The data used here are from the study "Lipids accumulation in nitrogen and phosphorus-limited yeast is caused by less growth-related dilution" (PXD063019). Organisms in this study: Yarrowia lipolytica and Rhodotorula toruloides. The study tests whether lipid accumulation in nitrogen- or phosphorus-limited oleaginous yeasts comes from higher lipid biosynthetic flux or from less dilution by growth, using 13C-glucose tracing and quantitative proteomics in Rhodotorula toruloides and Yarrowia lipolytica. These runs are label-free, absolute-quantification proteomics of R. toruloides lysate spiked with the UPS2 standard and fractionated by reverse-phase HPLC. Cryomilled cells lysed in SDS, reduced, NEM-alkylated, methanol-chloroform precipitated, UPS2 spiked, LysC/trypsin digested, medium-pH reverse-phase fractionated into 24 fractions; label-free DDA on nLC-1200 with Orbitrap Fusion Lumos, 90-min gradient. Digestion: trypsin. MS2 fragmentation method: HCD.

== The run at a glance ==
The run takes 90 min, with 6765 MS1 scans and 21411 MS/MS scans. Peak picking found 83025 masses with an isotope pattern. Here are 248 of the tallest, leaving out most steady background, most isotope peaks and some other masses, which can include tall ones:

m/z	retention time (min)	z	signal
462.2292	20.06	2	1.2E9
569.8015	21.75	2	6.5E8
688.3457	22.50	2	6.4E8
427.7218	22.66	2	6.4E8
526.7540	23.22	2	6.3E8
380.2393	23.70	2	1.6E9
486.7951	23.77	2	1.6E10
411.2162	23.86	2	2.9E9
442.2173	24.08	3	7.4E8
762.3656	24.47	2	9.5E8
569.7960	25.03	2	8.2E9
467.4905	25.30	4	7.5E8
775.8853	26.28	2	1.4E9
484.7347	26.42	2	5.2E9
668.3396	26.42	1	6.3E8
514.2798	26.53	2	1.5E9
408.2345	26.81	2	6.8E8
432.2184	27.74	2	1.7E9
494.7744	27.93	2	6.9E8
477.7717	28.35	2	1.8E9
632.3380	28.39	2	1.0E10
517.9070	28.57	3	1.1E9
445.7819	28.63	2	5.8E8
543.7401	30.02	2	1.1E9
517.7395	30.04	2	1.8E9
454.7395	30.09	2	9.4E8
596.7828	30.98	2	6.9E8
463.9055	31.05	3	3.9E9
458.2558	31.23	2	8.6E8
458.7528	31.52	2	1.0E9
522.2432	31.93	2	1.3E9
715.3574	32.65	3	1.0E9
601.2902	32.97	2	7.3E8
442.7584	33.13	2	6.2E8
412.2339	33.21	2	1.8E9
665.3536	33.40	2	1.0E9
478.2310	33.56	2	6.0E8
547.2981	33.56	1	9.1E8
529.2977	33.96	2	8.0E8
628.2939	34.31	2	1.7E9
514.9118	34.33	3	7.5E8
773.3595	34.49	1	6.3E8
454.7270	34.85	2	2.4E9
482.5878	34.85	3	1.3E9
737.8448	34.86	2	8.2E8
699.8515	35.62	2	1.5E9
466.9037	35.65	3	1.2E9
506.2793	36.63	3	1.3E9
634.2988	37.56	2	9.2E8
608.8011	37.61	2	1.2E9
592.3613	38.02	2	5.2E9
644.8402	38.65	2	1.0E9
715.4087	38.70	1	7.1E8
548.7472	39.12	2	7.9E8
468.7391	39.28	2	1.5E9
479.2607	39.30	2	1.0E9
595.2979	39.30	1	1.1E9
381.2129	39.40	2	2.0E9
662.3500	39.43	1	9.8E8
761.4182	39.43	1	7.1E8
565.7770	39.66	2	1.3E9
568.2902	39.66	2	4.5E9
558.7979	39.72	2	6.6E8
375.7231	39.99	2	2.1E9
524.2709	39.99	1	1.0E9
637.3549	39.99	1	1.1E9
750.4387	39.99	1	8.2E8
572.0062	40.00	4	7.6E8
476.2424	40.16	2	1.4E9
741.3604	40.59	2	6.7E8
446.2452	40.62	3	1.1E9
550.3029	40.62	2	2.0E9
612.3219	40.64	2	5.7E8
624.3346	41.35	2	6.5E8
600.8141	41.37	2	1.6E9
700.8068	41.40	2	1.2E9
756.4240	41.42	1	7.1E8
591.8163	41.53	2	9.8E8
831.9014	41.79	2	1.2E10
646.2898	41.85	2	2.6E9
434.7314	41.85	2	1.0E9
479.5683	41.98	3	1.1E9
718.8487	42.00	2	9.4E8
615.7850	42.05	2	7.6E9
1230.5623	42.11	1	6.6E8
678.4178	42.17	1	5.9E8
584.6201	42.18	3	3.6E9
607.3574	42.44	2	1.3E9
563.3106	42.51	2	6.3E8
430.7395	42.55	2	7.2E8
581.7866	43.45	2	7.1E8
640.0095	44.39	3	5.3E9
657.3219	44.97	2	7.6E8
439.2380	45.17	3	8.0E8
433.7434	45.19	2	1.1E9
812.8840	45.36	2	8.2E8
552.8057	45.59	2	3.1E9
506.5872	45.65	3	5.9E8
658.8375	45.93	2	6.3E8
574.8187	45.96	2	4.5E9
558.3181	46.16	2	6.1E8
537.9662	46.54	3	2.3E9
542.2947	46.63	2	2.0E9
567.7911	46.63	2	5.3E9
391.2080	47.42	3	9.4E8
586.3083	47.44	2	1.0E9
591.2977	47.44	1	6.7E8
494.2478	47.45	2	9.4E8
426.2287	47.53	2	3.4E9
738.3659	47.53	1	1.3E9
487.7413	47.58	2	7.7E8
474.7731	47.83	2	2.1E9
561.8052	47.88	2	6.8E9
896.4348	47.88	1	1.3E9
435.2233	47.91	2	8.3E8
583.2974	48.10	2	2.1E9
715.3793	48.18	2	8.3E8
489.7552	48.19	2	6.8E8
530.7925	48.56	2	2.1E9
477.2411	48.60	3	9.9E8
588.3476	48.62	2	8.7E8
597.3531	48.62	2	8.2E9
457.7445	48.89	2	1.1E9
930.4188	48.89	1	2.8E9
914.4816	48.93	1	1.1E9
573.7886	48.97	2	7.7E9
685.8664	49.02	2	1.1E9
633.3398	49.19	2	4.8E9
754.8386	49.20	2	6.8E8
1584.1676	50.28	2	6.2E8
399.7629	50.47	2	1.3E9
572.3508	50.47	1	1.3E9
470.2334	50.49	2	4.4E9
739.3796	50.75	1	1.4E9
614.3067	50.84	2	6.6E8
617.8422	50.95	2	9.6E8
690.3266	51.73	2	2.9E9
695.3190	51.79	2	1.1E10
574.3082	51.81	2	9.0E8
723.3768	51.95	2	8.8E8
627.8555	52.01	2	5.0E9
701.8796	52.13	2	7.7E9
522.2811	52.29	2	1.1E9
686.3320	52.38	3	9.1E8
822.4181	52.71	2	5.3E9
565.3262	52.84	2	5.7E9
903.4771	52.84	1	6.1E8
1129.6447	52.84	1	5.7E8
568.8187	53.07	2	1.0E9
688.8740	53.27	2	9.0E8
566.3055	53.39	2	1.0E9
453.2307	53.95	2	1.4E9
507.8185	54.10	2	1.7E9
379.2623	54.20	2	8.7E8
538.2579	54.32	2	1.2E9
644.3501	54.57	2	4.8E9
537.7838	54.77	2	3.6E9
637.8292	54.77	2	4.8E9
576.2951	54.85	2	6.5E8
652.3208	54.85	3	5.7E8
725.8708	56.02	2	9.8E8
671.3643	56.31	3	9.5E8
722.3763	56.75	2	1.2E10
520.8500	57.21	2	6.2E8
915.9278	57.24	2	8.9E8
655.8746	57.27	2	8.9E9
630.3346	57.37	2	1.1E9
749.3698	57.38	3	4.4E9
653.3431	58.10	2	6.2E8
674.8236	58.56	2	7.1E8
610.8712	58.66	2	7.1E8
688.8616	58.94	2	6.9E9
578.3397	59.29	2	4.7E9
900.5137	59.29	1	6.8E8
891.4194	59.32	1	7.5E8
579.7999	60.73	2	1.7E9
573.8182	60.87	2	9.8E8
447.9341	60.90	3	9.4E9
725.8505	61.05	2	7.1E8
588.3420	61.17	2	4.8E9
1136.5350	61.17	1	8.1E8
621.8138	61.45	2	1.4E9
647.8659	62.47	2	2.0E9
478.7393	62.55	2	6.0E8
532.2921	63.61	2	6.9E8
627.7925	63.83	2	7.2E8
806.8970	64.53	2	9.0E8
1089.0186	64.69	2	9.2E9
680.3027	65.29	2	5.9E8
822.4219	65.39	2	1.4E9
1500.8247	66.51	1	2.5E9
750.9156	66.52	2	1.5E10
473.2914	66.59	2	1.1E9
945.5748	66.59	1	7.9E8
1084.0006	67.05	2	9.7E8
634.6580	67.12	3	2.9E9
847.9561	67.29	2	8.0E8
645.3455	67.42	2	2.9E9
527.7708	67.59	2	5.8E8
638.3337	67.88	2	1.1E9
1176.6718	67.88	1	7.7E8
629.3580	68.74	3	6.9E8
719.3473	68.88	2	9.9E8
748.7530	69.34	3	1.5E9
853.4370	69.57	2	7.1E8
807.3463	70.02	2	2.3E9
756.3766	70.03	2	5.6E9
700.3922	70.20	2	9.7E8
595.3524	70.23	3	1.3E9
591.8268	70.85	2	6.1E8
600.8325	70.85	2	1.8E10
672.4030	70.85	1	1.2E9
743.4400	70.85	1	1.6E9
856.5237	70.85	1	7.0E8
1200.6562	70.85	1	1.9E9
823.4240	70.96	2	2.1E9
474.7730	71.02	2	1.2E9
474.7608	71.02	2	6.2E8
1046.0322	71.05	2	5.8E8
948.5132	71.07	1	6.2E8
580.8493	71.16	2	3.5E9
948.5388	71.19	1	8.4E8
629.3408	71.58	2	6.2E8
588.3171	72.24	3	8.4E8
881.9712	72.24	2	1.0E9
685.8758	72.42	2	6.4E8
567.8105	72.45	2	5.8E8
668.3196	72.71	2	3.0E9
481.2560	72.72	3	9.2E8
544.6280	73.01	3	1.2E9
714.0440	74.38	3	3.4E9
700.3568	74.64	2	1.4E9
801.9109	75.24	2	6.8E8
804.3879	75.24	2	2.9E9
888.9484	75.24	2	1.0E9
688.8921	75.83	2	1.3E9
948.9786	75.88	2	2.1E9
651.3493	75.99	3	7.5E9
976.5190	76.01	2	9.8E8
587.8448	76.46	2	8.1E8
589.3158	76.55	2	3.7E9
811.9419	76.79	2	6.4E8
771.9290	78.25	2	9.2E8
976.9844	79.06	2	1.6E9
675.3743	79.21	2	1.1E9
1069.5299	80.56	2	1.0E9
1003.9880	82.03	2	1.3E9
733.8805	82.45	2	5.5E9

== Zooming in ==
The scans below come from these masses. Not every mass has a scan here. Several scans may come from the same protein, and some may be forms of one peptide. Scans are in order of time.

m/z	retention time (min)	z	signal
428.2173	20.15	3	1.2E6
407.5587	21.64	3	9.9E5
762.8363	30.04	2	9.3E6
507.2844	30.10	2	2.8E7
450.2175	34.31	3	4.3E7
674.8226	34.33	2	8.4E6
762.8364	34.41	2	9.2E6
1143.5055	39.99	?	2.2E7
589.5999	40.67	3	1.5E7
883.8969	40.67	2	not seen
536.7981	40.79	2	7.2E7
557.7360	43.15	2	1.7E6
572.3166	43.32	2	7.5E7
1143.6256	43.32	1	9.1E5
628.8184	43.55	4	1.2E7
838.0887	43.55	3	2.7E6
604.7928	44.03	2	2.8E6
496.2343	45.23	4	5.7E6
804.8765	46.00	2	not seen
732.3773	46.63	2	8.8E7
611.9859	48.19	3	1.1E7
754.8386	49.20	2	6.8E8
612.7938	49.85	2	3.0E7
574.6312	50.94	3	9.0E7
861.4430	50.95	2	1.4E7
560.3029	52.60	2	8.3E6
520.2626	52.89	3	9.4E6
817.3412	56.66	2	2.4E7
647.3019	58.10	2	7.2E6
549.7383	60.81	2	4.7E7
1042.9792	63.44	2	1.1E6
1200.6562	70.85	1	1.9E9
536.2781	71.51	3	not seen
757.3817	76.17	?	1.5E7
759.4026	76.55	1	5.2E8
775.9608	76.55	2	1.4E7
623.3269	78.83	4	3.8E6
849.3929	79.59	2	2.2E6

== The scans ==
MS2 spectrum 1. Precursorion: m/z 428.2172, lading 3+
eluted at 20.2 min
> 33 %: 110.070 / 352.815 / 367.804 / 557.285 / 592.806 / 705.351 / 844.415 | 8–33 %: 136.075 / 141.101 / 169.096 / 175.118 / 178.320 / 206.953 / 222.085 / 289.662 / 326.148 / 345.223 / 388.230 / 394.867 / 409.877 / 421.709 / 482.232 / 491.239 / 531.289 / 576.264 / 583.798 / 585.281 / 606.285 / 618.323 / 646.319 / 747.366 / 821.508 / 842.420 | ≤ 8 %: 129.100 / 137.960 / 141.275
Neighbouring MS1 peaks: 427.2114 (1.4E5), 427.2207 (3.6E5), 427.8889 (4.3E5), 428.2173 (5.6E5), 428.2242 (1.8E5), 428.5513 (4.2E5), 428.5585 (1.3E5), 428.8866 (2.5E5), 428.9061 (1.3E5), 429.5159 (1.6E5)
Fragment assignments:
175.118,y(1)
345.223,y(3)
531.289,y(5)
646.319,y(6)
747.366,y(7)
844.415,y(8)
491.239,y(9)(2+)
585.281,y(11)(2+)
482.232,y(9)-18(2+)
326.148,internal STH
110.070,imm H
Best match: LSTHPTDGEVAR
Confidence: 99%
From: mitochondrial processing peptidase (FGENESH: predicted gene_11.13, A0A0K3CR23)

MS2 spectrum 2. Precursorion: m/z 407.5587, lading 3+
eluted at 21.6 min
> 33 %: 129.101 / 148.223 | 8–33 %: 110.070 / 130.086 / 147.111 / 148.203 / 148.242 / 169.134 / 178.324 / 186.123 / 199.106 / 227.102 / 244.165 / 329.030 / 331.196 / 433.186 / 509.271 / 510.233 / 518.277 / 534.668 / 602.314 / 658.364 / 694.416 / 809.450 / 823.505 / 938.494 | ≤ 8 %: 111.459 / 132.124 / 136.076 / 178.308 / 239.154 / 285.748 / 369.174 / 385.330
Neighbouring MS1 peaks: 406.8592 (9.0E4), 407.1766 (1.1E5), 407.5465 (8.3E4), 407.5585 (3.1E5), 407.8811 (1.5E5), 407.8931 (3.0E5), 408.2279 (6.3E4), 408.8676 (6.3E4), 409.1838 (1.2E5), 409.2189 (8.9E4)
Fragment assignments:
147.111,y(1)
244.165,y(2)
331.196,y(3)
694.416,y(6)
809.450,y(7)
938.494,y(8)
518.277,y(9)(2+)
186.123,b(2)
129.101,y(1)-18
130.086,y(1)-17
509.271,y(9)-18(2+)
110.070,imm H
Best match: GKPEDHLLSPK
Confidence: 50%
Runners-up: GKPEDHILSPK [50%]
The sequence fits with Ile and with Leu.
From: Uncharacterized protein (AAT19DRAFT_16672, A0A2T0A406)

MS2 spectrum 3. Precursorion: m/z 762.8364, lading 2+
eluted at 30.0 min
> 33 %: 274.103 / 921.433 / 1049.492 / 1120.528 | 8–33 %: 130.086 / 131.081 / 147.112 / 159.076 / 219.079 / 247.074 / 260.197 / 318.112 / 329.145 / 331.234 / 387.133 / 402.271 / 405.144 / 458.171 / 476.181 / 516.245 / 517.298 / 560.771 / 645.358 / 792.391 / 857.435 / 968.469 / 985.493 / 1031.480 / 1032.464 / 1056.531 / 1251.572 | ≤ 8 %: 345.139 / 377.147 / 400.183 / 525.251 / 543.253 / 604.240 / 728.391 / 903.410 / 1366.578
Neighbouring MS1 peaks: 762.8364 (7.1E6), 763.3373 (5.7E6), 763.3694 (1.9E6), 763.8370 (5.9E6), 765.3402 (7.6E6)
Fragment assignments:
147.112,y(1)
260.197,y(2)
331.234,y(3)
402.271,y(4)
517.298,y(5)
645.358,y(6)
792.391,y(7)
921.433,y(8)
1049.492,y(9)
525.251,y(9)(2+)
1120.528,y(10)
560.771,y(10)(2+)
1251.572,y(11)
159.076,b(2)
274.103,b(3)
405.144,b(4)
476.181,b(5)
604.240,b(6)
130.086,y(1)-17
728.391,y(7)-64
857.435,y(8)-64
985.493,y(9)-64
1031.480,y(9)-18
1032.464,y(9)-17
516.245,y(9)-18(2+)
1056.531,y(10)-64
387.133,b(4)-18
458.171,b(5)-18
131.081,a(2)
377.147,a(4)
219.079,internal DM-28
247.074,internal DM
318.112,internal ADM
329.145,internal AQE
Best match: SADMAQEM[Oxidation]QDAAIK
Confidence: 99%
From: Dynein light chain (FGENESH: predicted gene_1.715, A0A061AF09)

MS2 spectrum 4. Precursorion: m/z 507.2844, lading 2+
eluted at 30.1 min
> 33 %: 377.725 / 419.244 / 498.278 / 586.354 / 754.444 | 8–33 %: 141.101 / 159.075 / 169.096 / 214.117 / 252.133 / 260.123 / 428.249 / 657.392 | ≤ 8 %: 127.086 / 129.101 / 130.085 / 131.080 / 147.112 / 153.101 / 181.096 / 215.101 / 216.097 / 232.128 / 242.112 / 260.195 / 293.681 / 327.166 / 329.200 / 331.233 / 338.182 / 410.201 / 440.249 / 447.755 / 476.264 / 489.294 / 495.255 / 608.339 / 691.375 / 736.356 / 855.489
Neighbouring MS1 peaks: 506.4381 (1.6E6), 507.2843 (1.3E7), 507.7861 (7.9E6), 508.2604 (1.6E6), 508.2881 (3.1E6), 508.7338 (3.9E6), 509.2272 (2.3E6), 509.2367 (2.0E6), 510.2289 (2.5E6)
Fragment assignments:
147.112,y(1)
260.195,y(2)
331.233,y(3)
586.354,y(6)
293.681,y(6)(2+)
657.392,y(7)
329.200,y(7)(2+)
754.444,y(8)
377.725,y(8)(2+)
855.489,y(9)
428.249,y(9)(2+)
159.075,b(2)
260.123,b(3)
129.101,y(1)-18
130.085,y(1)-17
419.244,y(9)-18(2+)
447.755,y(10)-18(2+)
242.112,b(3)-18
410.201,b(5)-18
736.356,b(9)-18
131.080,a(2)
232.128,a(3)
498.278,parent-18(2+)
141.101,internal PA-28
169.096,internal PA
327.166,internal GTPA
440.249,internal PSAAL
495.255,internal PAPSAA
Best match: TGTPAPSAALK
Confidence: 99%
From: non-specific serine/threonine protein kinase (FGENESH: predicted gene_11.295, A0A0K3CLW8)

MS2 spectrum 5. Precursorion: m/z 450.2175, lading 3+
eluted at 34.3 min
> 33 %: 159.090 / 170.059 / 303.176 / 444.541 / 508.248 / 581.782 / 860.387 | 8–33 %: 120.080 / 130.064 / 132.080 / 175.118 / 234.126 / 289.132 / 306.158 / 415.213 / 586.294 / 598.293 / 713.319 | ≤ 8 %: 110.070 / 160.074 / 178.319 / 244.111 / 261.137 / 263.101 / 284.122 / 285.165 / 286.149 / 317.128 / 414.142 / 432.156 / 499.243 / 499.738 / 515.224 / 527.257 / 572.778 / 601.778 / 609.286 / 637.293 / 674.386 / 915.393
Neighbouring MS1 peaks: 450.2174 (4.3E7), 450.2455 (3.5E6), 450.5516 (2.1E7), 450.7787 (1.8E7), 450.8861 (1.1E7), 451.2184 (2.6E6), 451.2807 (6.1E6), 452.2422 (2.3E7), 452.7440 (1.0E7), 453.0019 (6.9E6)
Fragment assignments:
175.118,y(1)
303.176,y(2)
586.294,y(5)
415.213,y(7)(2+)
508.248,y(9)(2+)
581.782,y(10)(2+)
285.165,y(2)-18
286.149,y(2)-17
499.243,y(9)-18(2+)
499.738,y(9)-17(2+)
572.778,y(10)-18(2+)
515.224,b(9)-17(2+)
306.158,a(2)
444.541,parent-17(3+)
263.101,internal FD
284.122,internal PAD
120.080,imm F
159.090,imm W
Best match: WFDASRPADQR
Confidence: 98%
From: Transcription initiation factor IIB (FGENESH: predicted gene_3.240, A0A0K3CAM4)

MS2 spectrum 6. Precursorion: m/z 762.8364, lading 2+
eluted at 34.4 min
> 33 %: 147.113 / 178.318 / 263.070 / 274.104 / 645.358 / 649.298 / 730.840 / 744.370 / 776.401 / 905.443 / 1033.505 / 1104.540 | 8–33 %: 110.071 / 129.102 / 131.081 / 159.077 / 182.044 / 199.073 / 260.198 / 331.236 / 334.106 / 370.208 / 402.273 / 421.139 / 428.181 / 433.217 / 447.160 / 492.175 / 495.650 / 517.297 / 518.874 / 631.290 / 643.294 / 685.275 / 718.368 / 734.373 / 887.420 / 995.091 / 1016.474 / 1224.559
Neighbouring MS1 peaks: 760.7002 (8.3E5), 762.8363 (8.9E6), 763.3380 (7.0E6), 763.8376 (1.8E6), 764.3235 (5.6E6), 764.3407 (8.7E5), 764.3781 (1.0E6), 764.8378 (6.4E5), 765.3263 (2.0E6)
Same precursor as scan 3, but 4 min later. A modification may sit on another residue here, which would move the fragments between the two sites. Recurring here: scan 3's b(2), b(3), y(1), y(2), y(3), y(4), y(5) and y(6).
Fragment assignments:
147.113,y(1)
260.198,y(2)
331.236,y(3)
402.273,y(4)
517.297,y(5)
645.358,y(6)
776.401,y(7)
905.443,y(8)
1033.505,y(9)
1104.540,y(10)
159.077,b(2)
274.104,b(3)
421.139,b(4)
492.175,b(5)
129.102,y(1)-18
887.420,y(8)-18
1016.474,y(9)-17
428.181,b(5)-64
131.081,a(2)
730.840,parent-64(2+)
263.070,internal DM[Oxidation]
334.106,internal ADM[Oxidation]
Best match: SADM[Oxidation]AQEMQDAAIK
Confidence: 99%
From: Dynein light chain (FGENESH: predicted gene_1.715, A0A061AF09)

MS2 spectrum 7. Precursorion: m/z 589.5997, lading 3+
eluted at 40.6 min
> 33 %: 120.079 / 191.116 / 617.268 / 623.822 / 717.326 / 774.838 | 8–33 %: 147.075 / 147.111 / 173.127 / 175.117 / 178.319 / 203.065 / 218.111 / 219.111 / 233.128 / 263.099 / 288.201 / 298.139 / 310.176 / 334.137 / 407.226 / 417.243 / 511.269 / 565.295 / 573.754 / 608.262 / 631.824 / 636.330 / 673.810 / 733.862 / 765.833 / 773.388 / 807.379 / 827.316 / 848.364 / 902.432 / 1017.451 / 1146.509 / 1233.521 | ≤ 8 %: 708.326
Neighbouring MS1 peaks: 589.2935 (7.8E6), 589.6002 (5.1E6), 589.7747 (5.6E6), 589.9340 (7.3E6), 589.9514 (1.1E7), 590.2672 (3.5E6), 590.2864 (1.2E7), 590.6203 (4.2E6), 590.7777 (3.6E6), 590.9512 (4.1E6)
Fragment assignments:
147.111,y(1)
310.176,y(2)
407.226,y(3)
565.295,y(5)
636.330,y(6)
773.388,y(7)
902.432,y(8)
1017.451,y(9)
1146.509,y(10)
573.754,y(10)(2+)
1233.521,y(11)
617.268,y(11)(2+)
673.810,y(12)(2+)
717.326,y(13)(2+)
774.838,y(14)(2+)
848.364,y(15)(2+)
219.111,b(2)
334.137,b(3)
147.075,y(2)-17(2+)
608.262,y(11)-18(2+)
708.326,y(13)-18(2+)
765.833,y(14)-18(2+)
191.116,a(2)
203.065,internal DS
263.099,internal FD
120.079,imm F
Best match: AFDSLSEDEHAGTPYK
Confidence: 99%
From: Small rab GTPase Rab7a (FGENESH: predicted gene_6.158, A0A0K3CFT7)

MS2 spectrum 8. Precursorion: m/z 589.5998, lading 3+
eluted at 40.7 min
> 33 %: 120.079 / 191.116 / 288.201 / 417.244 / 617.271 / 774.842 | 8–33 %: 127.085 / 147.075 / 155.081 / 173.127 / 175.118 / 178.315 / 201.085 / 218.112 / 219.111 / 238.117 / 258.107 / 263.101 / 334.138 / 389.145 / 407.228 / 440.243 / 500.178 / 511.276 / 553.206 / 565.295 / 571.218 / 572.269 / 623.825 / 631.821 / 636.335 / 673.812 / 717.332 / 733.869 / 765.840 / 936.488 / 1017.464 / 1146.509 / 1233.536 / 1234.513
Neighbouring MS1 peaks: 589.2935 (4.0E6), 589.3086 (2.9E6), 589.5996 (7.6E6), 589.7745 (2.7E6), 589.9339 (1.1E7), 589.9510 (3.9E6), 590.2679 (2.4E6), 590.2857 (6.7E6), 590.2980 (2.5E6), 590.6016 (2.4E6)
Same precursor as scan 7 and at about the same time. Recurring here: scan 7's y(6), y(9), y(10), y(11), y(11)(2+), y(12)(2+), y(13)(2+) and y(14)(2+).
Fragment assignments:
407.228,y(3)
565.295,y(5)
636.335,y(6)
1017.464,y(9)
1146.509,y(10)
1233.536,y(11)
617.271,y(11)(2+)
673.812,y(12)(2+)
717.332,y(13)(2+)
774.842,y(14)(2+)
219.111,b(2)
334.138,b(3)
765.840,y(14)-18(2+)
191.116,a(2)
263.101,internal FD
120.079,imm F
Best match: AFDSLSEDEHAGTPYK
Confidence: 99%
From: Small rab GTPase Rab7a (FGENESH: predicted gene_6.158, A0A0K3CFT7)

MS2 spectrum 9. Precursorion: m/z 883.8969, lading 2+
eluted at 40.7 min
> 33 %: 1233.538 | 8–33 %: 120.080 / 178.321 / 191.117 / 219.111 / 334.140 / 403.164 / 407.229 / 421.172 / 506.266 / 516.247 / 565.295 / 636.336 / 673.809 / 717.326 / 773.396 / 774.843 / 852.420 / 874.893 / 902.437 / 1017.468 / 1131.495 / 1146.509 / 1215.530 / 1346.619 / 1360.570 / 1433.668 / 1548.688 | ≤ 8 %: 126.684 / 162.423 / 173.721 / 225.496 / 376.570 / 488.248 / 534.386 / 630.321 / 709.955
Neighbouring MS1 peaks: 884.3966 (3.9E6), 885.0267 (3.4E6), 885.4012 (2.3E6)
The same neutral mass as scan 8, in a different charge state and at about the same time. Recurring here: scan 8's y(5), y(6), y(9), y(10), y(11), y(12)(2+), y(13)(2+) and y(14)(2+).
Fragment assignments:
407.229,y(3)
565.295,y(5)
636.336,y(6)
773.396,y(7)
902.437,y(8)
1017.468,y(9)
1146.509,y(10)
1233.538,y(11)
1346.619,y(12)
673.809,y(12)(2+)
1433.668,y(13)
717.326,y(13)(2+)
1548.688,y(14)
774.843,y(14)(2+)
219.111,b(2)
334.140,b(3)
421.172,b(4)
1360.570,b(13)
1215.530,y(11)-18
403.164,b(4)-18
516.247,b(5)-18
191.117,a(2)
874.893,parent-18(2+)
120.080,imm F
Best match: AFDSLSEDEHAGTPYK
Confidence: 99%
From: Small rab GTPase Rab7a (FGENESH: predicted gene_6.158, A0A0K3CFT7)

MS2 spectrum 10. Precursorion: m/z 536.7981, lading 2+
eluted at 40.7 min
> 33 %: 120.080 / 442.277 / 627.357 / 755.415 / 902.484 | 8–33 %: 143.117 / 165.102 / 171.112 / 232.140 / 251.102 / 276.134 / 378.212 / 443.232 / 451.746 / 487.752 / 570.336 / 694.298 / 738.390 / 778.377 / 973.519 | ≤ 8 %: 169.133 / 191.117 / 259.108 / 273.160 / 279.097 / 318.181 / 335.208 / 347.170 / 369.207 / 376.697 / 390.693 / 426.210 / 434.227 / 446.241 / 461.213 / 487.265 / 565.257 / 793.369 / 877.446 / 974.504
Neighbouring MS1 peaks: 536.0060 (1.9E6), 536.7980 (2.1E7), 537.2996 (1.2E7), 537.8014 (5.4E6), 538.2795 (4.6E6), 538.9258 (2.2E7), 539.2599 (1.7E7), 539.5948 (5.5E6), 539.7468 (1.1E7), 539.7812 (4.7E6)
Fragment assignments:
232.140,y(2)
442.277,y(4)
570.336,y(5)
627.357,y(6)
755.415,y(7)
378.212,y(7)(2+)
902.484,y(8)
451.746,y(8)(2+)
973.519,y(9)
487.265,y(9)(2+)
171.112,b(2)
318.181,b(3)
446.241,b(4)
738.390,y(7)-17
443.232,y(8)-17(2+)
143.117,a(2)
276.134,internal FQ
347.170,internal AFQ
461.213,internal FQGQ
120.080,imm F
Best match: VAFQGQPLGR
Confidence: 99%
From: mitochondrial processing peptidase (FGENESH: predicted gene_11.13, A0A0K3CR23)

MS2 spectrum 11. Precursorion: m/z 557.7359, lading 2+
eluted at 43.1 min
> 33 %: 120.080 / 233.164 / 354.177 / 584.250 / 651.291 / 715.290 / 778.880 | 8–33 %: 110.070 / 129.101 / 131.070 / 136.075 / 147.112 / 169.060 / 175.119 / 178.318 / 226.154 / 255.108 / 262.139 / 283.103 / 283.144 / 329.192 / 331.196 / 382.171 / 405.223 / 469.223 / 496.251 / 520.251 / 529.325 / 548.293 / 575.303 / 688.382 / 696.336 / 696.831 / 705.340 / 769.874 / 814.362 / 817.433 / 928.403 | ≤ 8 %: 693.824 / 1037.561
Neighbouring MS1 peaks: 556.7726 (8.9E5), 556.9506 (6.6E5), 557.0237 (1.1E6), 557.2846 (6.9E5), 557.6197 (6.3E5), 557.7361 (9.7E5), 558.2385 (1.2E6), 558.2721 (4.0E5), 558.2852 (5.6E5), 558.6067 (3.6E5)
Fragment assignments:
175.119,y(1)
469.223,y(3)
584.250,y(4)
715.290,y(5)
814.362,y(6)
928.403,y(8)
405.223,y(3)-64
520.251,y(4)-64
651.291,y(5)-64
169.060,b(2)-18
283.103,b(4)-18
382.171,b(5)-18
120.080,imm F
Best match: EGGGVMDFM[Oxidation]R
Confidence: 99%
From: non-specific serine/threonine protein kinase (FGENESH: predicted gene_11.295, A0A0K3CLW8)

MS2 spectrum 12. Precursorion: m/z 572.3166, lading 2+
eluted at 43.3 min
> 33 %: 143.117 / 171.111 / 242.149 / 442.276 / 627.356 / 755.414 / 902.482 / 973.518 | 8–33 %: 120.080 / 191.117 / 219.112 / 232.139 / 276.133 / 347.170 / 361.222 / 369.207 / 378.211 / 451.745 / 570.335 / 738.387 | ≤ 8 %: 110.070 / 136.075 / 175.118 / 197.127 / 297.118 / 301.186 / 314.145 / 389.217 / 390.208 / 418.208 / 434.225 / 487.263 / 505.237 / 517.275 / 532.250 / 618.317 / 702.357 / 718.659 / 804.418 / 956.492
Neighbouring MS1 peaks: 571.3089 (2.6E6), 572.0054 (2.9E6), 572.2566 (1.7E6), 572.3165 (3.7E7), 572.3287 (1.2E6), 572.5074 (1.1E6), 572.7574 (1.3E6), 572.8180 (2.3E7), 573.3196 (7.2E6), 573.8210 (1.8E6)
Compared with scan 10, the neutral mass is about 71.04 Da heavier. Shared peaks include scan 10's y(5), y(6), y(7), y(7)(2+), y(8), y(8)(2+), y(9) and y(9)(2+). Moved by the same mass: scan 10's b(2) to 242.149 (b(3) here), b(3) to 389.217 (b(4) here), b(4) to 517.275 (b(5) here).
Fragment assignments:
175.118,y(1)
232.139,y(2)
442.276,y(4)
570.335,y(5)
627.356,y(6)
755.414,y(7)
378.211,y(7)(2+)
902.482,y(8)
451.745,y(8)(2+)
973.518,y(9)
487.263,y(9)(2+)
171.111,b(2)
242.149,b(3)
389.217,b(4)
517.275,b(5)
702.357,b(7)
738.387,y(7)-17
956.492,y(9)-17
143.117,a(2)
361.222,a(4)
191.117,internal AF-28
219.112,internal AF
276.133,internal FQ
314.145,internal QGQ
347.170,internal AFQ
120.080,imm F
Best match: AVAFQGQPLGR
Confidence: 99%
From: mitochondrial processing peptidase (FGENESH: predicted gene_11.13, A0A0K3CR23)

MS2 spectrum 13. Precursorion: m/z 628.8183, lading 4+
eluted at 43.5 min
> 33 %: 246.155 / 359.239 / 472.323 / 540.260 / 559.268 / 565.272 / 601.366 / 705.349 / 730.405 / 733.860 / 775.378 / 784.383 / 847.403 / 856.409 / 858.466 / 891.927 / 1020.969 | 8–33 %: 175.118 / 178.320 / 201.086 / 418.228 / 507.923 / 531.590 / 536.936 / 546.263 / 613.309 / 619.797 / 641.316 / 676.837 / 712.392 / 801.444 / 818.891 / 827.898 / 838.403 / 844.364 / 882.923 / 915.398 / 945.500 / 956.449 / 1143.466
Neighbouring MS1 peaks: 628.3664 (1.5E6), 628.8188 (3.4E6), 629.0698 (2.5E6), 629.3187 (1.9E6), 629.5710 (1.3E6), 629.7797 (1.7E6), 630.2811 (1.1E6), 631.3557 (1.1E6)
Fragment assignments:
175.118,y(1)
246.155,y(2)
359.239,y(3)
472.323,y(4)
601.366,y(5)
730.405,y(6)
801.444,y(7)
858.466,y(8)
945.500,y(9)
641.316,b(13)(2+)
676.837,b(14)(2+)
705.349,b(15)(2+)
733.860,b(16)(2+)
784.383,b(17)(2+)
827.898,b(18)(2+)
856.409,b(19)(2+)
891.927,b(20)(2+)
956.449,b(21)(2+)
1020.969,b(22)(2+)
712.392,y(6)-18
775.378,b(17)-18(2+)
818.891,b(18)-18(2+)
847.403,b(19)-18(2+)
882.923,b(20)-18(2+)
201.086,internal AE
Best match: LSSHSFAPRPSGGAGGTSGAEEIIAR
Confidence: 99%
From: non-specific serine/threonine protein kinase (FGENESH: predicted gene_11.295, A0A0K3CLW8)

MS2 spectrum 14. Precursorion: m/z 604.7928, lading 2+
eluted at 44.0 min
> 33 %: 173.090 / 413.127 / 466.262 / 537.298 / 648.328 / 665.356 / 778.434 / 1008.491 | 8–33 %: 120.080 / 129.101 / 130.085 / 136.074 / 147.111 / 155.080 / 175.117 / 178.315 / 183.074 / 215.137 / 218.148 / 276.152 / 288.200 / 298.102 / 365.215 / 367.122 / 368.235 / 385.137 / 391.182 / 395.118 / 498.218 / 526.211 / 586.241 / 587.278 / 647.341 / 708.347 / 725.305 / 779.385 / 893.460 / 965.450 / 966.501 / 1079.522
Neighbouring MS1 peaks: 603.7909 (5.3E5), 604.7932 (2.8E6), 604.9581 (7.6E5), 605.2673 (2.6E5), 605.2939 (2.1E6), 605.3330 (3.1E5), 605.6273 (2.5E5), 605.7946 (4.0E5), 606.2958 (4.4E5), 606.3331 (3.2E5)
Fragment assignments:
147.111,y(1)
218.148,y(2)
365.215,y(3)
466.262,y(4)
537.298,y(5)
665.356,y(6)
778.434,y(7)
893.460,y(8)
1008.491,y(9)
1079.522,y(10)
129.101,y(1)-18
130.085,y(1)-17
647.341,y(6)-18
648.328,y(6)-17
183.074,b(2)-18
298.102,b(3)-18
413.127,b(4)-18
526.211,b(5)-18
725.305,b(7)-18
173.090,a(2)
120.080,imm F
Best match: EADDLQATFAK
Confidence: 99%
From: Peptidyl-prolyl cis-trans isomerase (AAT19DRAFT_16575, A0A2T0A3R7)

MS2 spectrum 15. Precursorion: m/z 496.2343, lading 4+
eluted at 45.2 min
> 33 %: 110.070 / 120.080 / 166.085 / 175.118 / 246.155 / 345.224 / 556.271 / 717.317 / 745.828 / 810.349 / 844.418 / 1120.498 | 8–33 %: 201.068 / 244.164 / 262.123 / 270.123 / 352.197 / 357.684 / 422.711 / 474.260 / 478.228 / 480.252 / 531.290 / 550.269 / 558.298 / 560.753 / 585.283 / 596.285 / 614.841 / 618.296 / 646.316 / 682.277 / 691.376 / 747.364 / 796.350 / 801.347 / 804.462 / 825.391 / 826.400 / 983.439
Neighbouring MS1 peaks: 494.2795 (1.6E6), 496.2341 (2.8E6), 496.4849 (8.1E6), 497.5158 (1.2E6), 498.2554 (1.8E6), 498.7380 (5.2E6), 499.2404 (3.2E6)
Compared with scan 1, this peptide measures about 699.28 Da heavier. The peaks in common include that scan's y(1), y(3), y(5), y(6), y(7), y(8) and y(11)(2+).
Fragment assignments:
175.118,y(1)
246.155,y(2)
345.224,y(3)
474.260,y(4)
531.290,y(5)
646.316,y(6)
747.364,y(7)
844.418,y(8)
422.711,y(8)(2+)
585.283,y(11)(2+)
480.252,y(13)(3+)
556.271,y(14)(3+)
618.296,b(9)(2+)
826.400,y(8)-18
825.391,y(14)-17(2+)
682.277,b(4)-18
796.350,b(5)-17
983.439,b(7)-18
1120.498,b(8)-18
560.753,b(8)-18(2+)
717.317,b(11)-18(2+)
745.828,b(12)-18(2+)
810.349,b(13)-18(2+)
110.070,imm H
Best match: EWC[Nethylmaleimide]RLSTHPTDGEVAR
Confidence: 99%
From: mitochondrial processing peptidase (FGENESH: predicted gene_11.13, A0A0K3CR23)

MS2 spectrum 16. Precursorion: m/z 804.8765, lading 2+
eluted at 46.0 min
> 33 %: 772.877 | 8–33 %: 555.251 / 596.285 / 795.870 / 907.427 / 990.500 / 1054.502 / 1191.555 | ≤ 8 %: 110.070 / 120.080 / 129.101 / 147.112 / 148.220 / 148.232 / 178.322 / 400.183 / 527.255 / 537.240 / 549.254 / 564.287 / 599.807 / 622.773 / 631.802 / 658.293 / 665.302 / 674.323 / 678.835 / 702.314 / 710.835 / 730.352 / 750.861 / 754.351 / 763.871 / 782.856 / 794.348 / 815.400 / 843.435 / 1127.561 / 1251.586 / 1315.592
Fragment assignments:
147.112,y(1)
665.302,y(5)
794.348,y(6)
907.427,y(7)
1054.502,y(8)
1191.555,y(9)
596.285,y(9)(2+)
631.802,y(10)(2+)
710.835,y(12)(2+)
754.351,y(13)(2+)
555.251,b(6)
702.314,b(7)
815.400,b(8)
549.254,b(10)(2+)
622.773,b(11)(2+)
1315.592,b(12)
658.293,b(12)(2+)
129.101,y(1)-18
730.352,y(6)-64
843.435,y(7)-64
990.500,y(8)-64
1127.561,y(9)-64
564.287,y(9)-64(2+)
599.807,y(10)-64(2+)
678.835,y(12)-64(2+)
400.183,b(5)-18
537.240,b(6)-18
527.255,a(6)
674.323,a(7)
772.877,parent-64(2+)
795.870,parent-18(2+)
110.070,imm H
120.080,imm F
Best match: TSGTAHFLEH[Oxidation]M[Oxidation]AFK
Confidence: 90%
From: mitochondrial processing peptidase (FGENESH: predicted gene_11.13, A0A0K3CR23)

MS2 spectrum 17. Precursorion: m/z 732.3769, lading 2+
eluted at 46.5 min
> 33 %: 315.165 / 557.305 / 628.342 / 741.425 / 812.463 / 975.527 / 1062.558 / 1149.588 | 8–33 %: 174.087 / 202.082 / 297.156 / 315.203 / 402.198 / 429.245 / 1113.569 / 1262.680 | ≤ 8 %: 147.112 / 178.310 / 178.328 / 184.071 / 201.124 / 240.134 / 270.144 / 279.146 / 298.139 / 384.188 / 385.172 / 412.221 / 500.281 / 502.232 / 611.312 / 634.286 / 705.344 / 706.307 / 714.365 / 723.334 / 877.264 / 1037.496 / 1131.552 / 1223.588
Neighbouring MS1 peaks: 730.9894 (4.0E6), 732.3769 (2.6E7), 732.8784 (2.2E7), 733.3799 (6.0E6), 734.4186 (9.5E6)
Fragment assignments:
147.112,y(1)
315.203,y(3)
429.245,y(4)
500.281,y(5)
557.305,y(6)
628.342,y(7)
741.425,y(8)
812.463,y(9)
975.527,y(10)
1062.558,y(11)
1149.588,y(12)
1262.680,y(13)
202.082,b(2)
315.165,b(3)
402.198,b(4)
723.334,b(7)
201.124,y(2)-17
412.221,y(4)-17
611.312,y(7)-17
184.071,b(2)-18
297.156,b(3)-18
298.139,b(3)-17
384.188,b(4)-18
385.172,b(4)-17
634.286,b(6)-18
706.307,b(7)-17
1131.552,b(12)-18
174.087,a(2)
Best match: NSLSSYAIAGANPAK
Confidence: 99%
From: PX domain-containing protein (AAT19DRAFT_9228, A0A2T0AJP6)

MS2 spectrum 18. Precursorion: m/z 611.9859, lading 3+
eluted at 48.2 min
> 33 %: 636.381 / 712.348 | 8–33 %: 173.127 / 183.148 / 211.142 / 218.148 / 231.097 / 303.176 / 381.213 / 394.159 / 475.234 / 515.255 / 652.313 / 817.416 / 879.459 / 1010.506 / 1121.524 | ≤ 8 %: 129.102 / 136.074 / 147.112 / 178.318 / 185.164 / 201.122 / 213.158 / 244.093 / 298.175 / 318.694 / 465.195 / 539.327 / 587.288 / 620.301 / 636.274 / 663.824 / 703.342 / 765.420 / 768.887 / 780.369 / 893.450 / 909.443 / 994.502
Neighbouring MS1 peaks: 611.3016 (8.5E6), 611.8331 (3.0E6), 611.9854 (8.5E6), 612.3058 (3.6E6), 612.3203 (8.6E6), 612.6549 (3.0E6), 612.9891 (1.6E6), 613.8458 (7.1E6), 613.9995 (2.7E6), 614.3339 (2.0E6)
Fragment assignments:
303.176,y(2)
515.255,y(4)
652.313,y(5)
780.369,y(6)
893.450,y(7)
994.502,y(8)
620.301,y(11)(2+)
663.824,y(12)(2+)
712.348,y(13)(2+)
768.887,y(14)(2+)
817.416,y(15)(2+)
201.122,b(2)
298.175,b(3)
703.342,y(13)-18(2+)
173.127,a(2)
183.148,internal LP-28
211.142,internal LP
244.093,internal DQ
Best match: SLPIPSSSATLQHPDQR
Confidence: 99%
From: PX domain-containing protein (AAT19DRAFT_9228, A0A2T0AJP6)

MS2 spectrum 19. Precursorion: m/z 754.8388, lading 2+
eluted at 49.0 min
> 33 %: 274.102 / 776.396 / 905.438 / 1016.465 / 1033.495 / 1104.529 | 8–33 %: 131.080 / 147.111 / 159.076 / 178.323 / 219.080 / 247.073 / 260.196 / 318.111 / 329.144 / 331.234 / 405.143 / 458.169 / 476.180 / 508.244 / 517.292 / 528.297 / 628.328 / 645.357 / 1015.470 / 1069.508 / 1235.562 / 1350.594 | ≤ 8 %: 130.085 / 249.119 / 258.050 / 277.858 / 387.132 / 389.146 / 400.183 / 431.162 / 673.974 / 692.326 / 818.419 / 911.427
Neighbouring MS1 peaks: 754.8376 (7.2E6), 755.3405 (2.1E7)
Compared with scan 3, the neutral mass is about 16.00 Da lighter. The peaks in common include that scan's b(3), b(4), b(5), y(1), y(2), y(3), y(5) and y(6). Moved by the same mass: scan 3's y(7) to 776.396, y(8) to 905.438, y(9) to 1033.495, y(10) to 1104.529, y(11) to 1235.562.
Fragment assignments:
147.111,y(1)
260.196,y(2)
331.234,y(3)
517.292,y(5)
645.357,y(6)
776.396,y(7)
905.438,y(8)
1033.495,y(9)
1104.529,y(10)
1235.562,y(11)
1350.594,y(12)
159.076,b(2)
274.102,b(3)
405.143,b(4)
476.180,b(5)
130.085,y(1)-17
628.328,y(6)-17
1015.470,y(9)-18
1016.465,y(9)-17
508.244,y(9)-18(2+)
387.132,b(4)-18
458.169,b(5)-18
131.080,a(2)
219.080,internal DM-28
247.073,internal DM
318.111,internal ADM
329.144,internal AQE
389.146,internal QEM
Best match: SADMAQEMQDAAIK
Confidence: 99%
From: Dynein light chain (FGENESH: predicted gene_1.715, A0A061AF09)

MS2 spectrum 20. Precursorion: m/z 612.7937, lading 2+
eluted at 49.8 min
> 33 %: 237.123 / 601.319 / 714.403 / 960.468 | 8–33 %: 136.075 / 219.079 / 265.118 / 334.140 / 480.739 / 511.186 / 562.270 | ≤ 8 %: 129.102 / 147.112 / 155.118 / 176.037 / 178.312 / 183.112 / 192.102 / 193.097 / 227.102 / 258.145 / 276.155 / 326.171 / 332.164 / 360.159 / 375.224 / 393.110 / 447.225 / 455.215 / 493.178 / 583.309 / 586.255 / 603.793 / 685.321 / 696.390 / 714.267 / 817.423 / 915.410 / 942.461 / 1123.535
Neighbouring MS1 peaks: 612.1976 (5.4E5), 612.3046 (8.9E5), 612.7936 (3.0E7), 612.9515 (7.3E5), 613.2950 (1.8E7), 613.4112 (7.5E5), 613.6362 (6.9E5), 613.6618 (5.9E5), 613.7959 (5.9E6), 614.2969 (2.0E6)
Fragment assignments: none
Best match: no confident match

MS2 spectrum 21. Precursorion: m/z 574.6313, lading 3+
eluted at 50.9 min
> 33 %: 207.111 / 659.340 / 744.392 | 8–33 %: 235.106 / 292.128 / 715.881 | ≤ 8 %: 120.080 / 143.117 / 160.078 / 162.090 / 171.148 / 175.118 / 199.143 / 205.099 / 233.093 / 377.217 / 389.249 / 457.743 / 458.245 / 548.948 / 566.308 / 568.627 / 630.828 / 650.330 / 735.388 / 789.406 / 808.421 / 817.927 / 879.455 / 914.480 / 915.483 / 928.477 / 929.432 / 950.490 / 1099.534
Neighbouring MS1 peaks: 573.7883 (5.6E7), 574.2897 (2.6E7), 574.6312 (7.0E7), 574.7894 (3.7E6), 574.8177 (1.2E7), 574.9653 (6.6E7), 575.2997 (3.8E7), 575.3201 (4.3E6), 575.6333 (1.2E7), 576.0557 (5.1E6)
Fragment assignments:
175.118,y(1)
389.249,y(3)
789.406,y(7)
566.308,y(10)(2+)
630.828,y(11)(2+)
659.340,y(12)(2+)
715.881,y(13)(2+)
744.392,y(14)(2+)
817.927,y(15)(2+)
235.106,b(2)
292.128,b(3)
928.477,y(8)-17
650.330,y(12)-18(2+)
735.388,y(14)-18(2+)
207.111,a(2)
568.627,parent-18(3+)
120.080,imm F
Best match: SFGIGQ[Deamidated]SVRPTSDLTR
Confidence: 99%
From: 60S ribosomal protein L8 (RHTO0S_09e06436g, A0A061B9L5)

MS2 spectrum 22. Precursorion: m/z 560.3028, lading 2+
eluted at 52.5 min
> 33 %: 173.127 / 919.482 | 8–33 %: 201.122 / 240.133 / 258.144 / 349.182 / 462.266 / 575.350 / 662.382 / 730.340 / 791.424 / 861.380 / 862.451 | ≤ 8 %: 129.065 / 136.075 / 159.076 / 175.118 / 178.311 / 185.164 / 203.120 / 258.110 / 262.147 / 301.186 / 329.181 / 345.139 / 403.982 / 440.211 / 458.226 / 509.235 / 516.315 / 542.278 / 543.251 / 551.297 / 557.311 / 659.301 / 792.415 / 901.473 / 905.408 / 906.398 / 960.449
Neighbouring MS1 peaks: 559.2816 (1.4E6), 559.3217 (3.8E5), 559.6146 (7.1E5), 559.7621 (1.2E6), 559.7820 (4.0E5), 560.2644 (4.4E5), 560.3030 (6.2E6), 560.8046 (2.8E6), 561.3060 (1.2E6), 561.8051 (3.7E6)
Fragment assignments:
175.118,y(1)
349.182,y(3)
462.266,y(4)
575.350,y(5)
662.382,y(6)
791.424,y(7)
919.482,y(9)
201.122,b(2)
258.144,b(3)
329.181,b(4)
458.226,b(5)
901.473,y(9)-18
240.133,b(3)-18
440.211,b(5)-18
173.127,a(2)
301.186,a(4)
551.297,parent-18(2+)
129.065,internal GA
258.110,internal GAQ[Deamidated]
345.139,internal GAQ[Deamidated]S
Best match: SLGAQ[Deamidated]SLLSSR
Confidence: 99%
From: mitochondrial processing peptidase (FGENESH: predicted gene_11.13, A0A0K3CR23)

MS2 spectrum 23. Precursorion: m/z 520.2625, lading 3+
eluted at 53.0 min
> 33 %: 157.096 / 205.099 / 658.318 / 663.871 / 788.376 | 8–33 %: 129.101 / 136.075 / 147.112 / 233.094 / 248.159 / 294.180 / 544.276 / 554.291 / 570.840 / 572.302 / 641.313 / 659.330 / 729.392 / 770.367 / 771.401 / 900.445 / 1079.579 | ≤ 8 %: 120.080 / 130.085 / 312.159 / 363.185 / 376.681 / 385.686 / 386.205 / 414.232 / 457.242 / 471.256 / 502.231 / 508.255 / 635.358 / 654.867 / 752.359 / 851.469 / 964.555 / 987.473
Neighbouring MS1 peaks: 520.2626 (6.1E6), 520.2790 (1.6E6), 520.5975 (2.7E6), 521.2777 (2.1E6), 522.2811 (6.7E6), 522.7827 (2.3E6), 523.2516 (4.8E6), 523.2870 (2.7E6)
Fragment assignments:
147.112,y(1)
294.180,y(2)
457.242,y(3)
544.276,y(4)
658.318,y(5)
771.401,y(6)
386.205,y(6)(2+)
900.445,y(7)
987.473,y(8)
414.232,b(4)
471.256,b(5)
572.302,b(6)
659.330,b(7)
788.376,b(8)
508.255,b(10)(2+)
129.101,y(1)-18
130.085,y(1)-17
554.291,b(6)-18
770.367,b(8)-18
385.686,b(8)-18(2+)
120.080,imm F
136.075,imm Y
Best match: KGDLGTSEINSYFK
Confidence: 65%
Runners-up: KGDIGTSEINSYFK [35%]
The sequence fits with Ile and with Leu.
From: non-specific serine/threonine protein kinase (FGENESH: predicted gene_11.295, A0A0K3CLW8)

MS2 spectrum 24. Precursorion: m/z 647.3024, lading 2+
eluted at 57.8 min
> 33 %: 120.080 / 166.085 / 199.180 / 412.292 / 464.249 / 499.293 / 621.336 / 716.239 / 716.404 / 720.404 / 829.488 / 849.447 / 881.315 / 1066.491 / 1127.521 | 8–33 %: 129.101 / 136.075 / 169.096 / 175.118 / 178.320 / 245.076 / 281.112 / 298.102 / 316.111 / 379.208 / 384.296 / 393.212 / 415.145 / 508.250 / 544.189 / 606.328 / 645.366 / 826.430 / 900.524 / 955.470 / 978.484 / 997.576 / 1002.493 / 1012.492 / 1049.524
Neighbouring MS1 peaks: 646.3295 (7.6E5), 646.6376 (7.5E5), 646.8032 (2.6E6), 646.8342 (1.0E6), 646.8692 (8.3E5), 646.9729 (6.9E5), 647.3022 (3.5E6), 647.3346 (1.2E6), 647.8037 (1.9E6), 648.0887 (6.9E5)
Fragment assignments:
175.118,y(1)
379.208,y(3)
508.250,y(4)
621.336,y(5)
720.404,y(6)
849.447,y(7)
978.484,y(8)
1049.524,y(9)
245.076,b(2)
316.111,b(3)
298.102,b(3)-18
120.080,imm F
Best match: EDAEEVIEFGR
Confidence: 99%
From: Aspartate/glutamate/uridylate kinase (FGENESH: predicted gene_7.81, A0A0K3CH36)

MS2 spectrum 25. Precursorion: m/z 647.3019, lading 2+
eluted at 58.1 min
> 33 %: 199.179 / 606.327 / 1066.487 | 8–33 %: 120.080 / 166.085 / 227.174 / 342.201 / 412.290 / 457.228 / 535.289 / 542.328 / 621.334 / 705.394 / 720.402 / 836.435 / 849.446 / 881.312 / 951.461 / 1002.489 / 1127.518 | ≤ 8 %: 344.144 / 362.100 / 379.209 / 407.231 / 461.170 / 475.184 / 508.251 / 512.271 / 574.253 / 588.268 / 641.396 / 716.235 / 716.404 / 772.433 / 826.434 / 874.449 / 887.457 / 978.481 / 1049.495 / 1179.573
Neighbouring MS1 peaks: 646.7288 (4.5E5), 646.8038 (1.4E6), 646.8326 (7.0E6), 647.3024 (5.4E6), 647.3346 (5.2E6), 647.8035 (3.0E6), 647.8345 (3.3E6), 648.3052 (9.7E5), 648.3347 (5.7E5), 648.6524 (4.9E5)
The same precursor as scan 24 and at about the same time. Recurring here: scan 24's y(3), y(4), y(5), y(6), y(7) and y(8).
Fragment assignments:
379.209,y(3)
508.251,y(4)
621.334,y(5)
720.402,y(6)
849.446,y(7)
978.481,y(8)
120.080,imm F
Best match: EDAEEVIEFGR
Confidence: 90%
From: Aspartate/glutamate/uridylate kinase (FGENESH: predicted gene_7.81, A0A0K3CH36)

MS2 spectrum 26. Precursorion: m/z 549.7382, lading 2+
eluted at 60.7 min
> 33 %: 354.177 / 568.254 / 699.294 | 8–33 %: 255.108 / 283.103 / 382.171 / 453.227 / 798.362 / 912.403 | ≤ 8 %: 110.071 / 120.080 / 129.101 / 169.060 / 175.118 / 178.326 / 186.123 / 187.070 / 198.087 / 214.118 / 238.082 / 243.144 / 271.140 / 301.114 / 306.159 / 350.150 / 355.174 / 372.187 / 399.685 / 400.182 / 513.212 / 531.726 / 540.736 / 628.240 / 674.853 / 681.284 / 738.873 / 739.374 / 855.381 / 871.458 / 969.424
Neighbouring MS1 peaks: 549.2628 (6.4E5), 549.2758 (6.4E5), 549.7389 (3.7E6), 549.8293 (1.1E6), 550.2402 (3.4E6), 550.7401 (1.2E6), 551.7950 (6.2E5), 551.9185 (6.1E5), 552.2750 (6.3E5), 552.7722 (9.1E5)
Against scan 11, this peptide measures about 16.00 Da lighter. The peaks in common include scan 11's y(1). Shifted by that mass: that scan's y(3) to 453.227, y(4) to 568.254, y(5) to 699.294, y(6) to 798.362, y(8) to 912.403.
Fragment assignments:
175.118,y(1)
306.159,y(2)
453.227,y(3)
568.254,y(4)
699.294,y(5)
350.150,y(5)(2+)
798.362,y(6)
399.685,y(6)(2+)
855.381,y(7)
912.403,y(8)
969.424,y(9)
187.070,b(2)
301.114,b(4)
400.182,b(5)
681.284,y(5)-18
169.060,b(2)-18
283.103,b(4)-18
382.171,b(5)-18
513.212,b(6)-18
628.240,b(7)-18
372.187,a(5)
540.736,parent-18(2+)
214.118,internal GGV
271.140,internal GGGV
120.080,imm F
Best match: EGGGVMDFMR
Confidence: 99%
From: non-specific serine/threonine protein kinase (FGENESH: predicted gene_11.295, A0A0K3CLW8)

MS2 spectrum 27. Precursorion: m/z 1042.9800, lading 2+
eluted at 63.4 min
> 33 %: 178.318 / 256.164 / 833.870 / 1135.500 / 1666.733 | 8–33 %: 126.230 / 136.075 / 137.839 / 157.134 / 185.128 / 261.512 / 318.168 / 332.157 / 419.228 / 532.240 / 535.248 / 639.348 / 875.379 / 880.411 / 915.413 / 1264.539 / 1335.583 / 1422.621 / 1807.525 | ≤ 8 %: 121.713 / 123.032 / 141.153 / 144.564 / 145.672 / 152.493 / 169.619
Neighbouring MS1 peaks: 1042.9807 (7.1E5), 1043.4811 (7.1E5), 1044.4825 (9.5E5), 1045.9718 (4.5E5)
Fragment assignments:
535.248,y(5)
875.379,y(8)
1135.500,y(10)
1264.539,y(11)
1335.583,y(12)
1422.621,y(13)
1666.733,y(15)
833.870,y(15)(2+)
915.413,y(16)(2+)
185.128,b(2)
256.164,b(3)
419.228,b(4)
157.134,a(2)
532.240,internal PFSAE
136.075,imm Y
Best match: AIAYPFSAEPYPQDTSGDR
Confidence: 99%
From: PX domain-containing protein (AAT19DRAFT_9228, A0A2T0AJP6)

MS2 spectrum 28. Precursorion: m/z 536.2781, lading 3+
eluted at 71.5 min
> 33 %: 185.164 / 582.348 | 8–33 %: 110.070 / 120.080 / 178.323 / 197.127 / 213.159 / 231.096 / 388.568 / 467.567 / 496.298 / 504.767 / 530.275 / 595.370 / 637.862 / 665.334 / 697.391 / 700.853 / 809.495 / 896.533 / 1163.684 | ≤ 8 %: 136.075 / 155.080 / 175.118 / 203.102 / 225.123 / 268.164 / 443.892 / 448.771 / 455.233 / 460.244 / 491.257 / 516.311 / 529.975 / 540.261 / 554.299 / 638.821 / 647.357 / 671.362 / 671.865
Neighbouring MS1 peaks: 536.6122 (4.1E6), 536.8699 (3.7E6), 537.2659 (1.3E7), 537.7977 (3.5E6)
Fragment assignments:
647.357,y(6)
455.233,y(8)(2+)
504.767,y(9)(2+)
554.299,y(10)(2+)
225.123,b(2)-17
540.261,b(9)-18(2+)
665.334,b(11)-18(2+)
700.853,b(12)-18(2+)
530.275,parent-18(3+)
110.070,imm H
120.080,imm F
Best match: QLEEVVFDHLHAVA
Confidence: 80%
From: mitochondrial processing peptidase (FGENESH: predicted gene_11.13, A0A0K3CR23), if the peptide is right

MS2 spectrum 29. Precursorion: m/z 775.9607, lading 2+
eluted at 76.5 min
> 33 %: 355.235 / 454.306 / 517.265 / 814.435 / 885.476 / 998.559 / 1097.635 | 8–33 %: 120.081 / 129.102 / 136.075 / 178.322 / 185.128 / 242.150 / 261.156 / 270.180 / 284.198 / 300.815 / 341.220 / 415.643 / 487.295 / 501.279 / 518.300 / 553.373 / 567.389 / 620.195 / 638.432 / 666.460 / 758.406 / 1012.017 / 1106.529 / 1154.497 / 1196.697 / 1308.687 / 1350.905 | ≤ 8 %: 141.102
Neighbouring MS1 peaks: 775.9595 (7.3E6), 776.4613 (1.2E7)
Fragment assignments:
517.265,y(5)
814.435,y(8)
885.476,y(9)
998.559,y(10)
1097.635,y(11)
1196.697,y(12)
185.128,b(2)
284.198,b(3)
355.235,b(4)
454.306,b(5)
553.373,b(6)
666.460,b(7)
129.102,y(1)-18
Best match: AIVAVVLAPSLPSEGK
Confidence: 99%
From: Uncharacterized protein (FGENESH: predicted gene_10.252, A0A0K3CIR1)

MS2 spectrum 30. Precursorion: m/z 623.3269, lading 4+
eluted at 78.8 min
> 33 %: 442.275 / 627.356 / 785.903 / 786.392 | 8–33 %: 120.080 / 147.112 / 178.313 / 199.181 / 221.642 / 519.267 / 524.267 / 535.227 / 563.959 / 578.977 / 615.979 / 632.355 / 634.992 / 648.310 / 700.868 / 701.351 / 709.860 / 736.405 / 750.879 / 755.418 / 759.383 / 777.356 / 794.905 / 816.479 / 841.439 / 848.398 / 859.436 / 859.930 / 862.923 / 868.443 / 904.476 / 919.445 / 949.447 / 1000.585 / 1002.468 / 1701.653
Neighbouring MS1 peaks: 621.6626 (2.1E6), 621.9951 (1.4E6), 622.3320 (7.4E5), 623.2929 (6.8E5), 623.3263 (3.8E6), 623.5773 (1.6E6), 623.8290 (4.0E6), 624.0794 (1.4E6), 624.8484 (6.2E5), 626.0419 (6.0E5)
Relative to scan 12, this peptide measures about 1346.66 Da heavier. Recurring here: that scan's y(4), y(6) and y(7).
Fragment assignments:
442.275,y(4)
221.642,y(4)(2+)
627.356,y(6)
755.418,y(7)
709.860,b(12)(2+)
759.383,b(13)(2+)
794.905,b(14)(2+)
868.443,b(15)(2+)
701.351,b(12)-17(2+)
750.879,b(13)-17(2+)
785.903,b(14)-18(2+)
786.392,b(14)-17(2+)
859.436,b(15)-18(2+)
859.930,b(15)-17(2+)
120.080,imm F
Best match: QLEEVVFDHLHAVAFQGQPLGR
Confidence: 90%
From: mitochondrial processing peptidase (FGENESH: predicted gene_11.13, A0A0K3CR23)

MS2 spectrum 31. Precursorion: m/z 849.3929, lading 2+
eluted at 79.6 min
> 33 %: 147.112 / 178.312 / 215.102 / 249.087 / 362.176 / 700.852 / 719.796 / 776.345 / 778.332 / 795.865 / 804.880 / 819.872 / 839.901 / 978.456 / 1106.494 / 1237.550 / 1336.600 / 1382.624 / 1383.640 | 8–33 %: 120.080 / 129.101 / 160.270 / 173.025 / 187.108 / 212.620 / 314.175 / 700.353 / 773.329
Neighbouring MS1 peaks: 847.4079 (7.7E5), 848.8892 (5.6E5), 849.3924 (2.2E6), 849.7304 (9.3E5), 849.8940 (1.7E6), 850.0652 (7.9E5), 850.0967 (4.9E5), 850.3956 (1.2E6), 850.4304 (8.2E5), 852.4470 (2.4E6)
Fragment assignments:
778.332,y(6)
978.456,y(8)
1106.494,y(9)
1237.550,y(10)
1336.600,y(11)
249.087,b(2)
362.176,b(3)
Best match: TM[Oxidation]LVMQSIMGNWDR
Confidence: 90%
From: mitochondrial processing peptidase (FGENESH: predicted gene_11.13, A0A0K3CR23)

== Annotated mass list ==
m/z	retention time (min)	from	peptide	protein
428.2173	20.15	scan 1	LSTHPTDGEVAR	mitochondrial processing peptidase (A0A0K3CR23)
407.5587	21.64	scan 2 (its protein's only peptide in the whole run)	GKPEDHLLSPK (I or L uncertain)	Uncharacterized protein (A0A2T0A406) (rests on one peptide)
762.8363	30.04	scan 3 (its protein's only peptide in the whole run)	SADMAQEM[Oxidation]QDAAIK	Dynein light chain (A0A061AF09) (rests on one peptide)
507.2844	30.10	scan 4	TGTPAPSAALK	non-specific serine/threonine protein kinase (A0A0K3CLW8)
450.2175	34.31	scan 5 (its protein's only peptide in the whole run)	WFDASRPADQR	Transcription initiation factor IIB (A0A0K3CAM4) (rests on one peptide)
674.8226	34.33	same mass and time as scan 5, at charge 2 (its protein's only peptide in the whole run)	WFDASRPADQR	Transcription initiation factor IIB (A0A0K3CAM4) (rests on one peptide)
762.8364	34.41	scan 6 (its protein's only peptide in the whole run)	SADM[Oxidation]AQEMQDAAIK	Dynein light chain (A0A061AF09) (rests on one peptide)
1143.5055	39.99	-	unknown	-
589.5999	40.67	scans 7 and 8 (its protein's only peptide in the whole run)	AFDSLSEDEHAGTPYK	Small rab GTPase Rab7a (A0A0K3CFT7) (rests on one peptide)
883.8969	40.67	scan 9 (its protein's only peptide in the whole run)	AFDSLSEDEHAGTPYK	Small rab GTPase Rab7a (A0A0K3CFT7) (rests on one peptide)
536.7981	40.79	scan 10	VAFQGQPLGR	mitochondrial processing peptidase (A0A0K3CR23)
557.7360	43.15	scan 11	EGGGVMDFM[Oxidation]R	non-specific serine/threonine protein kinase (A0A0K3CLW8)
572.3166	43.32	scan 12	AVAFQGQPLGR	mitochondrial processing peptidase (A0A0K3CR23)
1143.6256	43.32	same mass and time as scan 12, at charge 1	AVAFQGQPLGR	mitochondrial processing peptidase (A0A0K3CR23)
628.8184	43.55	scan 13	LSSHSFAPRPSGGAGGTSGAEEIIAR	non-specific serine/threonine protein kinase (A0A0K3CLW8)
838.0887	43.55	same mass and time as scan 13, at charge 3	LSSHSFAPRPSGGAGGTSGAEEIIAR	non-specific serine/threonine protein kinase (A0A0K3CLW8)
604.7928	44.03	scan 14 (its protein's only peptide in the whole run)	EADDLQATFAK	Peptidyl-prolyl cis-trans isomerase (A0A2T0A3R7) (rests on one peptide)
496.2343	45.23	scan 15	EWC[Nethylmaleimide]RLSTHPTDGEVAR	mitochondrial processing peptidase (A0A0K3CR23)
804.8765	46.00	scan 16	TSGTAHFLEH[Oxidation]M[Oxidation]AFK	mitochondrial processing peptidase (A0A0K3CR23)
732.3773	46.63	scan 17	NSLSSYAIAGANPAK	PX domain-containing protein (A0A2T0AJP6)
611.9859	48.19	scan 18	SLPIPSSSATLQHPDQR	PX domain-containing protein (A0A2T0AJP6)
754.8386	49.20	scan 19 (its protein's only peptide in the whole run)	SADMAQEMQDAAIK	Dynein light chain (A0A061AF09) (rests on one peptide)
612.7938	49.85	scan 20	unknown	-
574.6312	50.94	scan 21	SFGIGQ[Deamidated]SVRPTSDLTR	60S ribosomal protein L8 (A0A061B9L5)
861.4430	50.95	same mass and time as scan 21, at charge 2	SFGIGQ[Deamidated]SVRPTSDLTR	60S ribosomal protein L8 (A0A061B9L5)
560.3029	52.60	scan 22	SLGAQ[Deamidated]SLLSSR	mitochondrial processing peptidase (A0A0K3CR23)
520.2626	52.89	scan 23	KGDLGTSEINSYFK (I or L uncertain)	non-specific serine/threonine protein kinase (A0A0K3CLW8)
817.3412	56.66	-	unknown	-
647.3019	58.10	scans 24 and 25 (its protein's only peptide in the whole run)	EDAEEVIEFGR	Aspartate/glutamate/uridylate kinase (A0A0K3CH36) (rests on one peptide)
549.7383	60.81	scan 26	EGGGVMDFMR	non-specific serine/threonine protein kinase (A0A0K3CLW8)
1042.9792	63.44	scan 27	AIAYPFSAEPYPQDTSGDR	PX domain-containing protein (A0A2T0AJP6)
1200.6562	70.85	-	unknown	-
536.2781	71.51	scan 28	QLEEVVFDHLHAVA (uncertain)	mitochondrial processing peptidase (A0A0K3CR23), if the peptide is right
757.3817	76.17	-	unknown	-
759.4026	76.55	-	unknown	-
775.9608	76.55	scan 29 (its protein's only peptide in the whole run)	AIVAVVLAPSLPSEGK	Uncharacterized protein (A0A0K3CIR1) (rests on one peptide)
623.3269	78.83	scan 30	QLEEVVFDHLHAVAFQGQPLGR	mitochondrial processing peptidase (A0A0K3CR23)
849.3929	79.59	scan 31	TM[Oxidation]LVMQSIMGNWDR	mitochondrial processing peptidase (A0A0K3CR23)

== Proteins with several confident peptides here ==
- Scans 1, 10, 12, 15, 16, 22, 30 and 31: 8 peptides of mitochondrial processing peptidase (FGENESH: predicted gene_11.13, A0A0K3CR23). These scans cover residues 69-82, 161-182, 289-313 and 362-377 of its 467 residues. Scan 28 may belong here too.
- Scans 4, 11, 13, 23 and 26: 4 peptides of non-specific serine/threonine protein kinase (FGENESH: predicted gene_11.295, A0A0K3CLW8). These scans cover residues 160-185, 242-252, 401-410 and 557-570 of its 750 residues.
- Scans 17, 18 and 27: 3 peptides of PX domain-containing protein (AAT19DRAFT_9228, A0A2T0AJP6). These scans cover residues 65-83, 186-200 and 279-295 of its 603 residues.